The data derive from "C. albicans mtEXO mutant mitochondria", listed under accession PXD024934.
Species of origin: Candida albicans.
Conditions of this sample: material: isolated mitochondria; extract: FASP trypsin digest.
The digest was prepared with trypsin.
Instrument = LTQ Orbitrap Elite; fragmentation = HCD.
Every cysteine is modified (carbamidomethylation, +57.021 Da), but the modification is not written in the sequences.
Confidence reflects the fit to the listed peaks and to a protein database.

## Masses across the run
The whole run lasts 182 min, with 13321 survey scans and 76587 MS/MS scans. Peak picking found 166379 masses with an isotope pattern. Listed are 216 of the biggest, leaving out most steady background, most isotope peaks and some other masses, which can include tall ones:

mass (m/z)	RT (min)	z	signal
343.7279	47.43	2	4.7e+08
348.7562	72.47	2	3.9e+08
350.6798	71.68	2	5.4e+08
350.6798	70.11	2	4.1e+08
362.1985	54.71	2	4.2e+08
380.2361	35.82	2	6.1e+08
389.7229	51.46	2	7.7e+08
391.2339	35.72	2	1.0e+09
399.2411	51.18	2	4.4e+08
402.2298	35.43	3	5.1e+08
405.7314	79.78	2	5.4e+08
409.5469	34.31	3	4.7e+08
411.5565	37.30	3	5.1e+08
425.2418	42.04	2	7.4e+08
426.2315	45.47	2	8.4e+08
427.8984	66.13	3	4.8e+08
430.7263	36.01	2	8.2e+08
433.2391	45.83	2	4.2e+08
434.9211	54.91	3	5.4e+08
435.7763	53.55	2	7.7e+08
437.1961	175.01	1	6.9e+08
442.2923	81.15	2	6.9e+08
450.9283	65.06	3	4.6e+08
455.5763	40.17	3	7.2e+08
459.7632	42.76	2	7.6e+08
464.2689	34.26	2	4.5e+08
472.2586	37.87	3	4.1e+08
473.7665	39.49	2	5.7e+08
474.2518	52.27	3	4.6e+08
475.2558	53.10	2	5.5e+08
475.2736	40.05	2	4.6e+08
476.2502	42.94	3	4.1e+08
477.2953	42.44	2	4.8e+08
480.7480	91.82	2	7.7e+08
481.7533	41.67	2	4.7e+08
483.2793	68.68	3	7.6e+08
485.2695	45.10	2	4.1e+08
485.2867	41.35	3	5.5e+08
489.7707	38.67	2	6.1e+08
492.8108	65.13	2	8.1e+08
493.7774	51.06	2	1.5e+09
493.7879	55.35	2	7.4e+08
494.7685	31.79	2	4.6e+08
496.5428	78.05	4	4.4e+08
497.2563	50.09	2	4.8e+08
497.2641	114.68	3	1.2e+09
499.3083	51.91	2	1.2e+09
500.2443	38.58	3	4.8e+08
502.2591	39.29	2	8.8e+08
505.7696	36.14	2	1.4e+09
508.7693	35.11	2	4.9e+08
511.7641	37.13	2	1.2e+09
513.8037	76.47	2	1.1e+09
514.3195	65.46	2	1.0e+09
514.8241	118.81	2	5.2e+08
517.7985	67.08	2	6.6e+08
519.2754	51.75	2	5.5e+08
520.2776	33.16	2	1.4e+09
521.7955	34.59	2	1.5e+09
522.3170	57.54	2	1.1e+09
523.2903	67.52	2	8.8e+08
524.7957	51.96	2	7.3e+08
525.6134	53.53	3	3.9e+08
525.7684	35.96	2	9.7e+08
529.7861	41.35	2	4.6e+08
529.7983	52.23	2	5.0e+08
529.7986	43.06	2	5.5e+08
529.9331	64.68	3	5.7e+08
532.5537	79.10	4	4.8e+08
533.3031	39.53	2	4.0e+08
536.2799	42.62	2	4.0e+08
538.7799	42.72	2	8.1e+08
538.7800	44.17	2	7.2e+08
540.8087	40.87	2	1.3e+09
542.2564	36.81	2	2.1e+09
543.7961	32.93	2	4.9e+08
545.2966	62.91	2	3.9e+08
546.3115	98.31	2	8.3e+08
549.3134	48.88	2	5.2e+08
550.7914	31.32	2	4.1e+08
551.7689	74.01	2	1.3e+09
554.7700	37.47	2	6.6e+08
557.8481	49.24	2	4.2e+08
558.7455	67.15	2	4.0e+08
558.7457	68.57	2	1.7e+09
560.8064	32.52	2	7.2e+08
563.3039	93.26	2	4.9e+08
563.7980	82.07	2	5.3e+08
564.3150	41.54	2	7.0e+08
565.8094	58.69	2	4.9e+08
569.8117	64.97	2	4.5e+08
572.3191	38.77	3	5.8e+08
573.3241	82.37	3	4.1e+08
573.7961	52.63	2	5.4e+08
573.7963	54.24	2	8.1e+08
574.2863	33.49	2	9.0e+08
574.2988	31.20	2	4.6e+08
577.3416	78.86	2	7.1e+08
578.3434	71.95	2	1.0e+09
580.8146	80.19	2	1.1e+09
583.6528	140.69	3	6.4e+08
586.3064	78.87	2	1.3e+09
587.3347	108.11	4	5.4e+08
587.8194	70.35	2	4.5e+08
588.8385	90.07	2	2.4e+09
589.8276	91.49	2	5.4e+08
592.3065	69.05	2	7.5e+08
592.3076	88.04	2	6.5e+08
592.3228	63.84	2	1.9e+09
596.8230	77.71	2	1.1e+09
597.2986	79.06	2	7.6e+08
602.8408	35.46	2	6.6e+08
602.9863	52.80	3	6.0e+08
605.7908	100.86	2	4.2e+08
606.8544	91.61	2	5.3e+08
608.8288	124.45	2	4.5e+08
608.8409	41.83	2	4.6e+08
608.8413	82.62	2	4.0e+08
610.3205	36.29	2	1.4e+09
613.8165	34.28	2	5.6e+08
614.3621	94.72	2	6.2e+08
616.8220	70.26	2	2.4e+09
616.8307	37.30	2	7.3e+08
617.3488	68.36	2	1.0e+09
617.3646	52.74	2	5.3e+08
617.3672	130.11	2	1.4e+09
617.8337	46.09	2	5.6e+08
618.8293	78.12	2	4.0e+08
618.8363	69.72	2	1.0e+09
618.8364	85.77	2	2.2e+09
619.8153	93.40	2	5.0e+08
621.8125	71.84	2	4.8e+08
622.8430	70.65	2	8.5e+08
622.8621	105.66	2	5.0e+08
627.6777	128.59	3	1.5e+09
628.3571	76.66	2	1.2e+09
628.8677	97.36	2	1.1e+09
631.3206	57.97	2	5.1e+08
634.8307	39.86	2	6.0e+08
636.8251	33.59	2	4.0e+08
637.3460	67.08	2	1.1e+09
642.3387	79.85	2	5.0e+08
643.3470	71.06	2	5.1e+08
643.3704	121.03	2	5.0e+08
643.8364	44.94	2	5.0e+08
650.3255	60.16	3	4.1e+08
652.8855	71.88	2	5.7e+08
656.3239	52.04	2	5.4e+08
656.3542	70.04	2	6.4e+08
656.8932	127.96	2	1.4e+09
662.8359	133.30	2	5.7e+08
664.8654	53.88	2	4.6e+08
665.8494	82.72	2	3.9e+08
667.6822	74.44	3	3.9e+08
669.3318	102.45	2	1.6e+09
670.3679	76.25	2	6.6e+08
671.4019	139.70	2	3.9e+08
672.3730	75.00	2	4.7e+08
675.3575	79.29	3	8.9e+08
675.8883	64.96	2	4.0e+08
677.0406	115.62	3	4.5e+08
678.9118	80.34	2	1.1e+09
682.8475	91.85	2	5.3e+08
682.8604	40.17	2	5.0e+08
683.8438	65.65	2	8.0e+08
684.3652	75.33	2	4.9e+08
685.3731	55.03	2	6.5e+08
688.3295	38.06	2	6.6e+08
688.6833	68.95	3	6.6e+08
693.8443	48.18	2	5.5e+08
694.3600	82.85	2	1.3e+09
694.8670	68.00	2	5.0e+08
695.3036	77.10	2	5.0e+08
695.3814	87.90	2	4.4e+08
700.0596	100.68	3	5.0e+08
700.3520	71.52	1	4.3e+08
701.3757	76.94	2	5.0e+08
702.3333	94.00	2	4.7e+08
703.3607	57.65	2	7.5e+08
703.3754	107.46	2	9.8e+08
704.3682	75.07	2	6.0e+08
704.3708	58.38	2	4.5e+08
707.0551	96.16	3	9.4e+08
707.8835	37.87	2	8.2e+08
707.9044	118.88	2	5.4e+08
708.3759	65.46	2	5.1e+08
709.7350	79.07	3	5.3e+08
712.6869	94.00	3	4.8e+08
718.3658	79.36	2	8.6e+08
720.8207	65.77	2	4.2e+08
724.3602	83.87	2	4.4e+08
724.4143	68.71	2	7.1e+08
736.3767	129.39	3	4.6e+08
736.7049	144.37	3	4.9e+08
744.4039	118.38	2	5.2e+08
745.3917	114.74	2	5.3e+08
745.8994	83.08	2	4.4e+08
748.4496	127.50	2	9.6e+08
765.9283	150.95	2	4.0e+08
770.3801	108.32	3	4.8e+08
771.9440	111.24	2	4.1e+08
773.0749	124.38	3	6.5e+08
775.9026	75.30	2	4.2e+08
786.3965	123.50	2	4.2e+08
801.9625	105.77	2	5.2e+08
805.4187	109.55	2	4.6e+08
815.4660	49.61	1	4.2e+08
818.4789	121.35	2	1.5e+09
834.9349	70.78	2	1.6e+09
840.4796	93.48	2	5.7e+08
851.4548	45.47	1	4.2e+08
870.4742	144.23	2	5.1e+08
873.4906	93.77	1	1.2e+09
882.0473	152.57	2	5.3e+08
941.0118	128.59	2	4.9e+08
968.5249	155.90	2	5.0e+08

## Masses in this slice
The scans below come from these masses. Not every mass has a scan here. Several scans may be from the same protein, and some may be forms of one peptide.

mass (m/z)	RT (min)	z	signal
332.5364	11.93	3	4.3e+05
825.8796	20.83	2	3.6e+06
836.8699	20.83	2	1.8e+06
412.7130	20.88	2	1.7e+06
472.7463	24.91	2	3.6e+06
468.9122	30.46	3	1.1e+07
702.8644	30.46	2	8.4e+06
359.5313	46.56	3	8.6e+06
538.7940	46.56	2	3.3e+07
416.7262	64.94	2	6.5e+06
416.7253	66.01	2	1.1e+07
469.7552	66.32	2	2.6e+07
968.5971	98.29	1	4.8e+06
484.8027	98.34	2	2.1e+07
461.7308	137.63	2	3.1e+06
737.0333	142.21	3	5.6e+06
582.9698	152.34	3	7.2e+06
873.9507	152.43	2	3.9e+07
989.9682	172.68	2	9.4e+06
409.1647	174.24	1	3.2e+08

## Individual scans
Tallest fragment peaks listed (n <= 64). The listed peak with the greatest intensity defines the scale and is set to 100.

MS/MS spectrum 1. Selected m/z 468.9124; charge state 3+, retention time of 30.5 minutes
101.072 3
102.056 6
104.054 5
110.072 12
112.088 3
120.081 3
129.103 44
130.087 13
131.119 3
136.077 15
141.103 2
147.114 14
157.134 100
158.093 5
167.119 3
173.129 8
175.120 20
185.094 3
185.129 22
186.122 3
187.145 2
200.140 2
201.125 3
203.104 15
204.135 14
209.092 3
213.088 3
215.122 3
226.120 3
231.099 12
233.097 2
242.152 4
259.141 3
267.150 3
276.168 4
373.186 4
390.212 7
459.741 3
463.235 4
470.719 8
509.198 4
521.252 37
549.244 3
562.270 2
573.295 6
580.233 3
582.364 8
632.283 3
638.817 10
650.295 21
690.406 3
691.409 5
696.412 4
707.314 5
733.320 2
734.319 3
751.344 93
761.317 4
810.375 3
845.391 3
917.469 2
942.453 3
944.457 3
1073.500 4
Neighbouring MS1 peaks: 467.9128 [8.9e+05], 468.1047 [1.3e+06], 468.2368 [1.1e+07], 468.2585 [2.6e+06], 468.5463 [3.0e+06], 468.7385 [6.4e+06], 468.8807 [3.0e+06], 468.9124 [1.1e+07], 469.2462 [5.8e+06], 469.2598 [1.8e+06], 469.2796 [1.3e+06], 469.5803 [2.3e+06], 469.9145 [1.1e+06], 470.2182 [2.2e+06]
ID: KMEEIRGEVEGK [90%]
Source protein: Delta(7)-sterol 5(6)-desaturase ERG3 (ERG3, Q59VG6)
Annotated peaks:
147.114,y1
204.135,y2
573.295,y10^2
638.817,y11^2
129.103,y1-H2O
130.087,y1-NH3
186.122,y2-H2O
463.235,precursor-NH3^3
102.056,imm. E
104.054,imm. M
112.088,imm. R-NH3

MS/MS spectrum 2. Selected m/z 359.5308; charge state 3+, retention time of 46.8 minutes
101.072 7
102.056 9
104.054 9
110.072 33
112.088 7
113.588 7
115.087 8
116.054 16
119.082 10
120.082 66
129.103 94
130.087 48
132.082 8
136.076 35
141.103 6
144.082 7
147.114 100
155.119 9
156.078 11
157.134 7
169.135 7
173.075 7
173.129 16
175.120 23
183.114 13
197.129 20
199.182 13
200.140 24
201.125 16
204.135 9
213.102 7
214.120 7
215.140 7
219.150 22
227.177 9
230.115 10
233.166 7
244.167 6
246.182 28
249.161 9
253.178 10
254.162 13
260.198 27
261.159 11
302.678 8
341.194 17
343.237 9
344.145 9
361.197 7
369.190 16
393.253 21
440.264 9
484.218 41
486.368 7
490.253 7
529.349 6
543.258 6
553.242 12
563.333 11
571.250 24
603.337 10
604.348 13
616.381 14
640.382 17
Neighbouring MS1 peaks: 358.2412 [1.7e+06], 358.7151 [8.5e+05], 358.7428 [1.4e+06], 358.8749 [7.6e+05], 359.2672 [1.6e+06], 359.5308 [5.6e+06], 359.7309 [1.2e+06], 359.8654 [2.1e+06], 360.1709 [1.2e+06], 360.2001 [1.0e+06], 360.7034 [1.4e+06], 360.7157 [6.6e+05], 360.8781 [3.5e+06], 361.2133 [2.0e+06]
ID: RPDDSLFVK [99%]
Source protein: Delta(7)-sterol 5(6)-desaturase ERG3 (ERG3, Q59VG6)
Annotated peaks:
147.114,y1
246.182,y2
393.253,y3
197.129,y3^2
254.162,b2
369.190,b3
484.218,b4
571.250,b5
129.103,y1-H2O
130.087,y1-NH3
553.242,b5-H2O
341.194,a3
543.258,a5
112.088,imm. R-NH3
120.082,imm. F

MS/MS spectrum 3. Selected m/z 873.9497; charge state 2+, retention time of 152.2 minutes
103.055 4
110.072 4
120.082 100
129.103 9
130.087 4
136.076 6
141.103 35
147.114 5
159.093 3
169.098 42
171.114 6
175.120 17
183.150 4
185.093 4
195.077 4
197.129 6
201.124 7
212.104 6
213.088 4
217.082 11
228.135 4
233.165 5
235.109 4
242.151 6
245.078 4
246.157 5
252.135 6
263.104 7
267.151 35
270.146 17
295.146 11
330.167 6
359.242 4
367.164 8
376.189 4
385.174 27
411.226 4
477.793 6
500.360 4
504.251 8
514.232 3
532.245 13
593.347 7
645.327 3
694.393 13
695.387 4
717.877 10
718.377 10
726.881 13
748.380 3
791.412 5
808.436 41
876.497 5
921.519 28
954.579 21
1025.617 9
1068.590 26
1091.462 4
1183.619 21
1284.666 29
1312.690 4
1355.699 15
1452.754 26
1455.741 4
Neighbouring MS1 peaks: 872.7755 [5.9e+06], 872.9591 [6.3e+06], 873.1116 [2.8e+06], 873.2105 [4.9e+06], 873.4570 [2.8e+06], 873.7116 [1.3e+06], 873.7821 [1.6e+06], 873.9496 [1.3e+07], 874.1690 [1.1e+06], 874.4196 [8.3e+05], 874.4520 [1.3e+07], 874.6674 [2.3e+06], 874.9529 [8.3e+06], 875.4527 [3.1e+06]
ID: FFPATDFINTSFLAR [99%]
Source protein: Delta(7)-sterol 5(6)-desaturase ERG3 (ERG3, Q59VG6)
Annotated peaks:
175.120,y1
246.157,y2
359.242,y3
593.347,y5
694.393,y6
808.436,y7
921.519,y8
1068.590,y9
1183.619,y10
1284.666,y11
1355.699,y12
1452.754,y13
726.881,y13^2
295.146,b2
791.412,y7-NH3
717.877,y13-H2O^2
267.151,a2
141.103,int(PA-CO)
169.098,int(PA)
217.082,int(TD)
228.135,int(IN)
235.109,int(SF)
252.135,int(PAT-H2O)
263.104,int(DF)
270.146,int(PAT)
376.189,int(DFI)
385.174,int(PATD)
532.245,int(PATDF)
645.327,int(PATDFI)
120.082,imm. F
718.377,y13-H2O^2 iso1

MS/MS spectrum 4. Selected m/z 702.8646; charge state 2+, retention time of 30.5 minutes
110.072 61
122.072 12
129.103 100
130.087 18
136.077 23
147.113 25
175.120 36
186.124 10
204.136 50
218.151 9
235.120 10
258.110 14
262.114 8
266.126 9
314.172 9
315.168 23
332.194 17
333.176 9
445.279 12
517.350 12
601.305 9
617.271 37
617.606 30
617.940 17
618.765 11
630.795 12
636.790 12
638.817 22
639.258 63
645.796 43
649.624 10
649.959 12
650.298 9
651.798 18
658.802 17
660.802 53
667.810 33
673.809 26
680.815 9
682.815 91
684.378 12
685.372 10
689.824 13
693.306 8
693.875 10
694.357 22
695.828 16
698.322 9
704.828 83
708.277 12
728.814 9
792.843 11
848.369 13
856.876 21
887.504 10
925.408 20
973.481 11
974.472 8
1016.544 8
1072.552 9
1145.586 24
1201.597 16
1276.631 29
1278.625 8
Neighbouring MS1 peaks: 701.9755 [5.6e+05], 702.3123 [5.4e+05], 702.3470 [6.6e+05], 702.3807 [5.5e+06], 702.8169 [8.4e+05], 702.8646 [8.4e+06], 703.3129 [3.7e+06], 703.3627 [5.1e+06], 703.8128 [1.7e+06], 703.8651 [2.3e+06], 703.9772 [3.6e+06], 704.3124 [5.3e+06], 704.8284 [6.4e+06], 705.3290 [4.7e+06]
The same neutral mass as scan 1, at another charge and at about the same time. Shared peaks include that scan's y1, y2 and y11^2.
ID: KMEEIRGEVEGK [99%]
Source protein: Delta(7)-sterol 5(6)-desaturase ERG3 (ERG3, Q59VG6)
Annotated peaks:
147.113,y1
204.136,y2
333.176,y3
887.504,y8
1016.544,y9
1145.586,y10
1276.631,y11
638.817,y11^2
973.481,b8
1072.552,b9
1201.597,b10
601.305,b10^2
129.103,y1-H2O
130.087,y1-NH3
186.124,y2-H2O
315.168,y3-H2O
694.357,precursor-NH3^2

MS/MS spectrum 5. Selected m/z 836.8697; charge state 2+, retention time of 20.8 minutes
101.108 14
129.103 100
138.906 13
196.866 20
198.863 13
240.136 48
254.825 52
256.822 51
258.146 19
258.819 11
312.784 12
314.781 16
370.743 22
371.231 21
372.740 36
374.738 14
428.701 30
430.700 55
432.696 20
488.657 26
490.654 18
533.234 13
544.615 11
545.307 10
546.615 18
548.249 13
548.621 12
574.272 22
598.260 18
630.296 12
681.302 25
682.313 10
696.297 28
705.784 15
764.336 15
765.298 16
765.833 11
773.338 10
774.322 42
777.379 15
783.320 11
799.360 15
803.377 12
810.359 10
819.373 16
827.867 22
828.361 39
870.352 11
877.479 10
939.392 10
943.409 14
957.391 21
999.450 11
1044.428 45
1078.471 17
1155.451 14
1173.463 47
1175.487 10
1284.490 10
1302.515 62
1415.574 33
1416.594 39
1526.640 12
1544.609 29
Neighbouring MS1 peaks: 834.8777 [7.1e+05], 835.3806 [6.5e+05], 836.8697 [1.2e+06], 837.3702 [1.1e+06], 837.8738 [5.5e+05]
ID: no confident match

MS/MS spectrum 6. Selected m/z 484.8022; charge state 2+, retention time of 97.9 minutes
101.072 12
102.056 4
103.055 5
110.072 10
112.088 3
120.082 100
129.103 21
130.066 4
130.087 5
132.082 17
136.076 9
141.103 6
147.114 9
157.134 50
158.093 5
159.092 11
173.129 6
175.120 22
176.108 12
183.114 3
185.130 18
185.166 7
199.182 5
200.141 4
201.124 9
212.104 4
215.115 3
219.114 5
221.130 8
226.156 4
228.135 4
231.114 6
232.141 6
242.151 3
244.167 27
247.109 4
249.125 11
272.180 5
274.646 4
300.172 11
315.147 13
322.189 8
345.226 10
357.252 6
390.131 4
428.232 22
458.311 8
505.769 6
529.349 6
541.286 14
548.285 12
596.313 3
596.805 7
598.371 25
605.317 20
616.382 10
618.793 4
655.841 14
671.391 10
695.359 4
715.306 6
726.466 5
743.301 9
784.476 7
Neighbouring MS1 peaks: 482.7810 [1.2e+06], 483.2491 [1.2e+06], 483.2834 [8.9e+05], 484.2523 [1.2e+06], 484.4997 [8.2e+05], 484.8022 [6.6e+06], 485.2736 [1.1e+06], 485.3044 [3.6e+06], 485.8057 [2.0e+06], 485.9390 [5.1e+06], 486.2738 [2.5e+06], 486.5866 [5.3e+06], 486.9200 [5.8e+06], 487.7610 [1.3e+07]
ID: AILWQIPK [98%]
Source protein: Delta(7)-sterol 5(6)-desaturase ERG3 (ERG3, Q59VG6)
Annotated peaks:
147.114,y1
244.167,y2
357.252,y3
671.391,y5
784.476,y6
185.130,b2
129.103,y1-H2O
130.087,y1-NH3
226.156,y2-H2O
157.134,a2
428.232,int(LWQ)
101.072,imm. Q
159.092,imm. W

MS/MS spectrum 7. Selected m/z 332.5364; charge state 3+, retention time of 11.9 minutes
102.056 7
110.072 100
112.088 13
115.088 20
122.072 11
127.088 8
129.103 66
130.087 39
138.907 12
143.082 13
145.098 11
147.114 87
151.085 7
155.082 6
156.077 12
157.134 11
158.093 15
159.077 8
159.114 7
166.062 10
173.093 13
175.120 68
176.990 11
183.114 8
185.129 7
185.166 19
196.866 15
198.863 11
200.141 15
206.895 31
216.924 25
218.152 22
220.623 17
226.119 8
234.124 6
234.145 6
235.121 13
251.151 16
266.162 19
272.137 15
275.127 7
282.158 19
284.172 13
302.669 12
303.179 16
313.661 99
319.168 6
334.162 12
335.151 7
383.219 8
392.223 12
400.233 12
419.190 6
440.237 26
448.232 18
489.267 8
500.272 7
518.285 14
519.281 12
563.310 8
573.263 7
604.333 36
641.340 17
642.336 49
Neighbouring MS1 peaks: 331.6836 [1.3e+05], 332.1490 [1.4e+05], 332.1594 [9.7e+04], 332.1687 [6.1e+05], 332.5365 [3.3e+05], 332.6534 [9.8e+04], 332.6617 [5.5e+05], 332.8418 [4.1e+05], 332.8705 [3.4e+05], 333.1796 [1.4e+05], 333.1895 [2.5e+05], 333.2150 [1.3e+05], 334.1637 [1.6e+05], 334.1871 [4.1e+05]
ID: VLHKPHHK [80%]
Source protein: Delta(7)-sterol 5(6)-desaturase ERG3 (ERG3, Q59VG6), if the peptide is right
Annotated peaks:
147.114,y1
284.172,y2
518.285,y4
392.223,y6^2
129.103,y1-H2O
130.087,y1-NH3
266.162,y2-H2O
500.272,y4-H2O
185.166,a2
110.072,imm. H

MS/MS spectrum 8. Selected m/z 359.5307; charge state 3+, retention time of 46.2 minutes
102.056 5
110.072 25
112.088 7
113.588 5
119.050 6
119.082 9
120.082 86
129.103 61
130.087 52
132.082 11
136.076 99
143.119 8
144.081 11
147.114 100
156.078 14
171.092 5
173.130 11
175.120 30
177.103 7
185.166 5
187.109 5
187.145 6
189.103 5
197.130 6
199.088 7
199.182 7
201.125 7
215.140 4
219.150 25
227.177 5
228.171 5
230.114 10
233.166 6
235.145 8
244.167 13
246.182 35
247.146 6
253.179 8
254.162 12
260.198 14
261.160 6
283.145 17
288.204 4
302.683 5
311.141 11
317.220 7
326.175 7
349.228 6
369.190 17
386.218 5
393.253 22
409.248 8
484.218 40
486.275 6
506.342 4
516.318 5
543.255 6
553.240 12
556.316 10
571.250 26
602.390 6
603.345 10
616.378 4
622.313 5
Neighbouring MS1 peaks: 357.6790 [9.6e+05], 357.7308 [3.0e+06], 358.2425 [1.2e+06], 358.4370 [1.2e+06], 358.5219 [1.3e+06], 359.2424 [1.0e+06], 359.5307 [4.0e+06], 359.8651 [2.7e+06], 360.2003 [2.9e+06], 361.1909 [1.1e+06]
The same precursor as scan 2. Recurring here: scan 2's b2, b3, b4, b5, y1, y2, y3 and y3^2.
ID: RPDDSLFVK [99%]
Source protein: Delta(7)-sterol 5(6)-desaturase ERG3 (ERG3, Q59VG6)
Annotated peaks:
147.114,y1
246.182,y2
393.253,y3
197.130,y3^2
506.342,y4
254.162,b2
369.190,b3
484.218,b4
571.250,b5
129.103,y1-H2O
130.087,y1-NH3
228.171,y2-H2O
553.240,b5-H2O
543.255,a5
173.130,int(SL-CO)
201.125,int(SL)
219.150,int(FV-CO)
233.166,int(LF-CO)
247.146,int(FV)
261.160,int(LF)
112.088,imm. R-NH3
120.082,imm. F

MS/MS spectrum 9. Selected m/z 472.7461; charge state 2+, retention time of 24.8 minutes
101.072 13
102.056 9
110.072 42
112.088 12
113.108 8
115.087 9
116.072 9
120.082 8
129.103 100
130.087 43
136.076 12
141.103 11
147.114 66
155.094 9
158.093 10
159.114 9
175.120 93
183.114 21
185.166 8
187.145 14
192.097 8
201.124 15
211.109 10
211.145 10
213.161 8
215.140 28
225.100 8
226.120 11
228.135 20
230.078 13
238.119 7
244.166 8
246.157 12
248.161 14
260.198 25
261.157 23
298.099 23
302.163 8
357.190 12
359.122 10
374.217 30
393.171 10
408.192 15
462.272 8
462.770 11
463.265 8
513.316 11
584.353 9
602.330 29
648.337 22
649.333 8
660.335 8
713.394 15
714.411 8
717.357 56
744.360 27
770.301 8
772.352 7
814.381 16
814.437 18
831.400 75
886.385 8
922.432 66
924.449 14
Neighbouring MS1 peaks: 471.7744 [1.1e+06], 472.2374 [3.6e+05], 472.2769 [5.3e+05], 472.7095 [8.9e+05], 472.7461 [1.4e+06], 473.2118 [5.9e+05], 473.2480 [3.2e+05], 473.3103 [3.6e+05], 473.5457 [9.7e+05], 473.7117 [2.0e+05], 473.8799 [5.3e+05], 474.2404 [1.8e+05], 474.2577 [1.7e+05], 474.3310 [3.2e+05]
ID: INDEVQAR [99%]
Source protein: Uncharacterized protein (CAALFM_C207910CA, A0A1D8PI02)
Annotated peaks:
175.120,y1
246.157,y2
374.217,y3
602.330,y5
717.357,y6
831.400,y7
228.135,b2
158.093,y1-NH3
357.190,y3-NH3
814.381,y7-NH3
211.109,b2-NH3
359.122,int(NDE)
101.072,imm. Q
102.056,imm. E
112.088,imm. R-NH3

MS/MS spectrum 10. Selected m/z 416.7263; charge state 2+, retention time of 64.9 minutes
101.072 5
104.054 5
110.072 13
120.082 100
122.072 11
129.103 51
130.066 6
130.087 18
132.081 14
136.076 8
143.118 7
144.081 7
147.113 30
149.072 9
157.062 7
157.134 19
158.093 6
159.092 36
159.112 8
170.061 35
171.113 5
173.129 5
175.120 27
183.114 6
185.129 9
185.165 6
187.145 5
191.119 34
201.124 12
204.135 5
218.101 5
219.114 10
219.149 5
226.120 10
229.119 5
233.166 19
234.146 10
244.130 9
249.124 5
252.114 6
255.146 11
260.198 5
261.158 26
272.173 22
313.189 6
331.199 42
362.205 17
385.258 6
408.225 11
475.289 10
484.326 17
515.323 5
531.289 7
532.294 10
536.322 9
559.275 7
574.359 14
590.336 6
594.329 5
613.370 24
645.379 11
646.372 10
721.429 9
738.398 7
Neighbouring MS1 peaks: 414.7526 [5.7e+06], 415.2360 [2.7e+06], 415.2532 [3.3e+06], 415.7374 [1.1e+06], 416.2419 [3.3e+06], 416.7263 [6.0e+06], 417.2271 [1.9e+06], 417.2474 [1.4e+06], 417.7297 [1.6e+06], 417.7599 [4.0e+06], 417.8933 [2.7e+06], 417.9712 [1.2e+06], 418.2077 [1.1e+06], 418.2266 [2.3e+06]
ID: WMALPSK [99%]
Source protein: Uncharacterized protein (CAALFM_C207910CA, A0A1D8PI02)
Annotated peaks:
147.113,y1
234.146,y2
331.199,y3
515.323,y5
129.103,y1-H2O
130.087,y1-NH3
313.189,y3-H2O
104.054,imm. M
159.092,imm. W

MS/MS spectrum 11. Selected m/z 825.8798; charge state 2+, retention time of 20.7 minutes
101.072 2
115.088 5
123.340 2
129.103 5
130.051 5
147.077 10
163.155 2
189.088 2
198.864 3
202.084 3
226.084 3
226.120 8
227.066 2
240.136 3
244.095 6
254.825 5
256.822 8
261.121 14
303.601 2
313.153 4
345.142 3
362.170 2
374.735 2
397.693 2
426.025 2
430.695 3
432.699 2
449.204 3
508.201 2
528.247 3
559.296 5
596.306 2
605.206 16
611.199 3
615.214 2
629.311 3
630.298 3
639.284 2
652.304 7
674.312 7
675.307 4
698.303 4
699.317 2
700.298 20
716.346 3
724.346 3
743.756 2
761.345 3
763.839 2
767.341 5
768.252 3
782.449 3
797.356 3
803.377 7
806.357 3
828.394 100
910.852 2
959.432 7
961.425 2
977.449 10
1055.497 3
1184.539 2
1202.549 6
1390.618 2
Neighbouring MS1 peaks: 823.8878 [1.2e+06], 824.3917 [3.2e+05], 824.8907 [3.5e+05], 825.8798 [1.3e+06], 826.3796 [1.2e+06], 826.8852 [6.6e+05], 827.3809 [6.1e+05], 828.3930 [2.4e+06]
ID: KEIEESSSSPQSTNQ [99%]
Source protein: Uncharacterized protein (CAALFM_C207910CA, A0A1D8PI02)
Annotated peaks:
147.077,y1
261.121,y2
362.170,y3
449.204,y4
674.312,y6
761.345,y7
629.311,b5
716.346,b6
803.377,b7
977.449,b9
1202.549,b11
1390.618,b13
130.051,y1-NH3
244.095,y2-NH3
345.142,y3-NH3
240.136,b2-H2O
699.317,b6-NH3
959.432,b9-H2O
1184.539,b11-H2O
313.153,int(SPQ)
528.247,int(PQSTN)
101.072,imm. Q

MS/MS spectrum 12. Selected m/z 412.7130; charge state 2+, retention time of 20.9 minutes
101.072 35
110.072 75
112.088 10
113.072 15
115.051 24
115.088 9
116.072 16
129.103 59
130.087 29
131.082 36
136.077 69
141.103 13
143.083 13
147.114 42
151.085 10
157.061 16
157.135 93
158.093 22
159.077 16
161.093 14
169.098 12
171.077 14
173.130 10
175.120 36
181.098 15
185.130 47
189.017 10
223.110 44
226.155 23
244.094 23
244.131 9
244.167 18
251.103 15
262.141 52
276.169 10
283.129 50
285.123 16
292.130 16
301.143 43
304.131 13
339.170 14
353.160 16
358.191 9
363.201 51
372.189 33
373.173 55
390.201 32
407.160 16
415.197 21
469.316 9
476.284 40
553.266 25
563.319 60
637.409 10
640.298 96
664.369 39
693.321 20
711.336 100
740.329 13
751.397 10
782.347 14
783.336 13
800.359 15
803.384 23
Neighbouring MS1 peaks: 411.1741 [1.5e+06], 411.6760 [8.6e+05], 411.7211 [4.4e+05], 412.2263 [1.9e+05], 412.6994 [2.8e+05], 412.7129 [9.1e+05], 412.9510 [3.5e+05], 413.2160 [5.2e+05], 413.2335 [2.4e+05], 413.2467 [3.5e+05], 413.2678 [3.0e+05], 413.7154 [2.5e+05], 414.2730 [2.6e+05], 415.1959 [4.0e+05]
ID: IASYQDK [99%]
Source protein: Delta(7)-sterol 5(6)-desaturase ERG3 (ERG3, Q59VG6)
Annotated peaks:
147.114,y1
262.141,y2
390.201,y3
553.266,y4
640.298,y5
711.336,y6
185.130,b2
129.103,y1-H2O
130.087,y1-NH3
244.131,y2-H2O
372.189,y3-H2O
373.173,y3-NH3
693.321,y6-H2O
157.135,a2
244.167,a3
407.160,int(YQD)
101.072,imm. Q
136.077,imm. Y
Probable co-eluting peptide: ASTSLSTR [z=2] - b2 159.077, y1 175.120, y2 276.169, y3 363.201, y4 476.284, y5 563.319, y6 664.369, y7 751.397

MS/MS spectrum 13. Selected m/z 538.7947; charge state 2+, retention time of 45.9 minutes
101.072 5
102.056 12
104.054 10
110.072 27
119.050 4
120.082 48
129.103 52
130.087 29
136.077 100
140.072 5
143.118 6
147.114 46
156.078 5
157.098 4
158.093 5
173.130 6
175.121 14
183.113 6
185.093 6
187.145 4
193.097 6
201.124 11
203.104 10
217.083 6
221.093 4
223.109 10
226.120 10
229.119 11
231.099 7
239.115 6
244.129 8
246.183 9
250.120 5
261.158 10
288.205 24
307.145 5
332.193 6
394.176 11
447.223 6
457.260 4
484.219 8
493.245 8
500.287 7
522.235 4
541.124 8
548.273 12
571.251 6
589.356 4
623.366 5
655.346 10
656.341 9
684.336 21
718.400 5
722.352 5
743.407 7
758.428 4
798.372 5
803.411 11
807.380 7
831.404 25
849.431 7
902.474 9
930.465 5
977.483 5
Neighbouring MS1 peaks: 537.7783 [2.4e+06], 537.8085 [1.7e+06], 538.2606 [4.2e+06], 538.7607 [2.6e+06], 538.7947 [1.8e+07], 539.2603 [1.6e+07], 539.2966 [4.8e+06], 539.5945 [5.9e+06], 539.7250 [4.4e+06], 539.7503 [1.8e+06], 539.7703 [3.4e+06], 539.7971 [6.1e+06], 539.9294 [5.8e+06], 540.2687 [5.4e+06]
The same neutral mass as scan 2, at another charge. Shared peaks include that scan's b4, b5, y1 and y2.
ID: RPDDSLFVK [99%]
Source protein: Delta(7)-sterol 5(6)-desaturase ERG3 (ERG3, Q59VG6)
Annotated peaks:
147.114,y1
246.183,y2
484.219,b4
571.251,b5
684.336,b6
831.404,b7
930.465,b8
129.103,y1-H2O
130.087,y1-NH3
902.474,y8-H2O
656.341,a6
803.411,a7
120.082,imm. F

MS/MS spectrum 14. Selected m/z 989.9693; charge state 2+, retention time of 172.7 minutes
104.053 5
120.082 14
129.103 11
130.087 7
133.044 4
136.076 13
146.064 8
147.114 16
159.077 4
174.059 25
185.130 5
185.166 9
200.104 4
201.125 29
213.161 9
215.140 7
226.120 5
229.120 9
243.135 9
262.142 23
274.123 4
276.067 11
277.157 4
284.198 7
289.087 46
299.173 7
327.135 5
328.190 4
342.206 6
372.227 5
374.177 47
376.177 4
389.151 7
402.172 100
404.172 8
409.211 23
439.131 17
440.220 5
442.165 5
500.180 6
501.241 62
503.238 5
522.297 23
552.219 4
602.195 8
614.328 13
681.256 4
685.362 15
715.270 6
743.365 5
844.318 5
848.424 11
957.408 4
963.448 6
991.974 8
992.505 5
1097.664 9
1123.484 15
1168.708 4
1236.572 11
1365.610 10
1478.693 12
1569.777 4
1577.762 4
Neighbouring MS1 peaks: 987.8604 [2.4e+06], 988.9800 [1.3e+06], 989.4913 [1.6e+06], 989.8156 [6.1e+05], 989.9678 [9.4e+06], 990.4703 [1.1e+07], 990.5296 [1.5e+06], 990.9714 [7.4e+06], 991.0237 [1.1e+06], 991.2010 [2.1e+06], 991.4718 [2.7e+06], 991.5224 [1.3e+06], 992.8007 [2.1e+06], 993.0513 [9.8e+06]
ID: [+42.0106]-MDIVLEICDYYLFDK [99%]
Source protein: Delta(7)-sterol 5(6)-desaturase ERG3 (ERG3, Q59VG6)
Annotated peaks:
147.114,y1
262.142,y2
409.211,y3
522.297,y4
685.362,y5
848.424,y6
963.448,y7
1123.484,y8
1236.572,y9
1365.610,y10
1478.693,y11
1577.762,y12
174.059,b1
289.087,b2
402.172,b3
501.241,b4
614.328,b5
743.365,b6
129.103,y1-H2O
130.087,y1-NH3
146.064,a1
374.177,a3
185.166,int(IV-CO)
201.125,int(DI-CO)
213.161,int(IV)
215.140,int(LE-CO)
229.120,int(DI)
243.135,int(LE)
274.123,int(IC)
276.067,int(CD)
277.157,int(YL)
327.135,int(YY)
328.190,int(DIV)
342.206,int(VLE)
389.151,int(ICD)
439.131,int(CDY)
440.220,int(YYL)
442.165,int(DYY)
552.219,int(ICDY)
602.195,int(CDYY)
104.053,imm. M
120.082,imm. F
133.044,imm. C(cam)
136.076,imm. Y

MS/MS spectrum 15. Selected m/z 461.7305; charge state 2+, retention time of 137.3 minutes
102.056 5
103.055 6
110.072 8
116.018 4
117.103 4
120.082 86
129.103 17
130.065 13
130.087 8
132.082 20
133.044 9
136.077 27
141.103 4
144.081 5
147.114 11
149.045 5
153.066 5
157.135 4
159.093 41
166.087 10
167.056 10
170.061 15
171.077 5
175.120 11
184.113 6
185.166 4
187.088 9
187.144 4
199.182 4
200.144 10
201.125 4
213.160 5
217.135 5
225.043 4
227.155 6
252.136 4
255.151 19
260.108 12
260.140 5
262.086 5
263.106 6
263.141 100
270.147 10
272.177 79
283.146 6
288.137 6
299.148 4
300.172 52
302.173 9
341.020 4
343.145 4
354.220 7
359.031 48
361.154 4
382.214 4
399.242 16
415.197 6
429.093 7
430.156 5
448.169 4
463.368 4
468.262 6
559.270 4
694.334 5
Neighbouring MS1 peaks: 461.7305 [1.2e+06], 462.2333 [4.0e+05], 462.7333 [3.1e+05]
ID: WIVCTPF [95%]
Source protein: Delta(7)-sterol 5(6)-desaturase ERG3 (ERG3, Q59VG6)
Annotated peaks:
166.087,y1
263.141,y2
300.172,b2
399.242,b3
559.270,b4
272.177,a2
185.166,int(IV-CO)
213.160,int(IV)
260.108,int(VC)
262.086,int(CT)
343.145,int(VCT-H2O)
361.154,int(VCT)
120.082,imm. F
133.044,imm. C(cam)
159.093,imm. W

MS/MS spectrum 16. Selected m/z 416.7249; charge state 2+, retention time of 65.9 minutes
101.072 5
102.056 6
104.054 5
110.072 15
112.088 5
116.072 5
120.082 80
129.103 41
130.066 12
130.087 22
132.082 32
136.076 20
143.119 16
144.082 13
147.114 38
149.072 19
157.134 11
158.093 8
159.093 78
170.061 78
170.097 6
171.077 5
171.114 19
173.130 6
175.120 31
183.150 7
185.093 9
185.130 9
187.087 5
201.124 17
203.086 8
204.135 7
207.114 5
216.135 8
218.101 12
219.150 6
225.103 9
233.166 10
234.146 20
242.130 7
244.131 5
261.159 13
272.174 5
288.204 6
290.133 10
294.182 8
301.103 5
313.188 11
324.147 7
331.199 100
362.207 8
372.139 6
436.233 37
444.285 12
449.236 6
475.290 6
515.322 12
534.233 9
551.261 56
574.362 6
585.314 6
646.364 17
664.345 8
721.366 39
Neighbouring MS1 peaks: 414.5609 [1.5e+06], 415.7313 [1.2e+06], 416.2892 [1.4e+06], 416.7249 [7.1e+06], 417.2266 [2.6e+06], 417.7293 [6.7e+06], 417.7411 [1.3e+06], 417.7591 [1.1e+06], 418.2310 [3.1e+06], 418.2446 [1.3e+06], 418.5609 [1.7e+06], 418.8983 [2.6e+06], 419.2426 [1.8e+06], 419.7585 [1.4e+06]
The same precursor as scan 10. Shared peaks include that scan's y1, y2, y3 and y5.
ID: WMALPSK [99%]
Source protein: Uncharacterized protein (CAALFM_C207910CA, A0A1D8PI02)
Annotated peaks:
147.114,y1
234.146,y2
331.199,y3
444.285,y4
515.322,y5
646.364,y6
129.103,y1-H2O
130.087,y1-NH3
216.135,y2-H2O
313.188,y3-H2O
290.133,a2
104.054,imm. M
159.093,imm. W

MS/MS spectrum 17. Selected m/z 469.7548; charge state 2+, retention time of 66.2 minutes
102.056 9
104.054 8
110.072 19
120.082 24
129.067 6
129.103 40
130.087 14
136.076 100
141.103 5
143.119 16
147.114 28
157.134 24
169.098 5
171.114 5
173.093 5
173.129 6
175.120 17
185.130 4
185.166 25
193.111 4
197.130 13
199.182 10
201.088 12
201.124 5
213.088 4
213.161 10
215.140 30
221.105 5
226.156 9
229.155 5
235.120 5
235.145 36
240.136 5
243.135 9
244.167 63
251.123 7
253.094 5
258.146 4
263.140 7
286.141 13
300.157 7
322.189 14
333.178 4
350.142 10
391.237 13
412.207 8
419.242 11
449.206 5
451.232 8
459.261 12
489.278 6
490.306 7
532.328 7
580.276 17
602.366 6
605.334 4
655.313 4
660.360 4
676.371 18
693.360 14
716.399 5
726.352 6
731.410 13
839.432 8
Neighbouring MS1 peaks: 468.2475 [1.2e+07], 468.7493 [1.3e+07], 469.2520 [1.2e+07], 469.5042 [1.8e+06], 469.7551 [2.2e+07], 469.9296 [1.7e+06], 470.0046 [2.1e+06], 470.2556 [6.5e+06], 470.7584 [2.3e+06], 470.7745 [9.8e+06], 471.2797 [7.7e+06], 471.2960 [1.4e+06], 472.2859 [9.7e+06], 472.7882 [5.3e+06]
ID: VYADVFPK [99%]
Source protein: Delta(7)-sterol 5(6)-desaturase ERG3 (ERG3, Q59VG6)
Annotated peaks:
147.114,y1
244.167,y2
391.237,y3
490.306,y4
605.334,y5
676.371,y6
839.432,y7
263.140,b2
449.206,b4
129.103,y1-H2O
130.087,y1-NH3
226.156,y2-H2O
235.145,a2
286.141,int(ADV)
120.082,imm. F
136.076,imm. Y

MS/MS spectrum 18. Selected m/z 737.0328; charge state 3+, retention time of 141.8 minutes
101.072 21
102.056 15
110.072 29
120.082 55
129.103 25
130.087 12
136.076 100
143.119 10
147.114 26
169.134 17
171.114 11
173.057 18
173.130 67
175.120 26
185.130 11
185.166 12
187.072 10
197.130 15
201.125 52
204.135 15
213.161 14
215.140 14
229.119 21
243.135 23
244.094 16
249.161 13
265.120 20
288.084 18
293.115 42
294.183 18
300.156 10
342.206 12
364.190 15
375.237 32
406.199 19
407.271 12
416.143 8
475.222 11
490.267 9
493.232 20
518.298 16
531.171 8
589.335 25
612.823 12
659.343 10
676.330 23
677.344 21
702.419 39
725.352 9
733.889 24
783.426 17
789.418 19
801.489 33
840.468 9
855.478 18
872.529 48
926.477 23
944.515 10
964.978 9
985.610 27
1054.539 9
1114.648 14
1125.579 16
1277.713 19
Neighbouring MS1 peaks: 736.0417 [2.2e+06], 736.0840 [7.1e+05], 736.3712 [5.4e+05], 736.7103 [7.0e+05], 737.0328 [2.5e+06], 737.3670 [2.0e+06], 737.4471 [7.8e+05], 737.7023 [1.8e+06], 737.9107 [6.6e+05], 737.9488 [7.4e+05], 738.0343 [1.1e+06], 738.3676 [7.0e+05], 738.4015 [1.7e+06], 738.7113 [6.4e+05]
ID: unknown

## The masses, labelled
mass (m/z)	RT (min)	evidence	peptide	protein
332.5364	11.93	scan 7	VLHKPHHK (uncertain)	ERG3, if the peptide is right
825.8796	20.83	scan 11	KEIEESSSSPQSTNQ	Uncharacterized protein (A0A1D8PI02)
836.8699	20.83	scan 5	not assigned	-
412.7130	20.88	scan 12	IASYQDK	ERG3
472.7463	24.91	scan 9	INDEVQAR	Uncharacterized protein (A0A1D8PI02)
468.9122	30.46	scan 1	KMEEIRGEVEGK	ERG3
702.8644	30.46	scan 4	KMEEIRGEVEGK	ERG3
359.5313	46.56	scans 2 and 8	RPDDSLFVK	ERG3
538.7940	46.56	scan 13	RPDDSLFVK	ERG3
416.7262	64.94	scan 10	WMALPSK	Uncharacterized protein (A0A1D8PI02)
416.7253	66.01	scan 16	WMALPSK	Uncharacterized protein (A0A1D8PI02)
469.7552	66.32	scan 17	VYADVFPK	ERG3
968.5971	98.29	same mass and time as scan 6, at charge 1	AILWQIPK	ERG3
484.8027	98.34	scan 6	AILWQIPK	ERG3
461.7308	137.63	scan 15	WIVCTPF	ERG3
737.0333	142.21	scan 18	not assigned	-
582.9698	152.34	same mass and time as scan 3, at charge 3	FFPATDFINTSFLAR	ERG3
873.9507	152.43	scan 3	FFPATDFINTSFLAR	ERG3
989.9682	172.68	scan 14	[+42.0106]-MDIVLEICDYYLFDK	ERG3
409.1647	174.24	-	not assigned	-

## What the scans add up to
- Scans 1, 2, 3, 4, 6, 8, 12, 13, 14, 15 and 17: 8 peptides of Delta(7)-sterol 5(6)-desaturase ERG3 (ERG3, Q59VG6). These scans cover residues 1-23, 82-88, 98-112, 206-213, 245-251, 341-349 and 366-377 of its 386 residues. Scan 7 may belong here too.
- Scans 9, 10, 11 and 16: 3 peptides of Uncharacterized protein (CAALFM_C207910CA, A0A1D8PI02). These scans cover residues 7-13 and 36-58 of its 58 residues.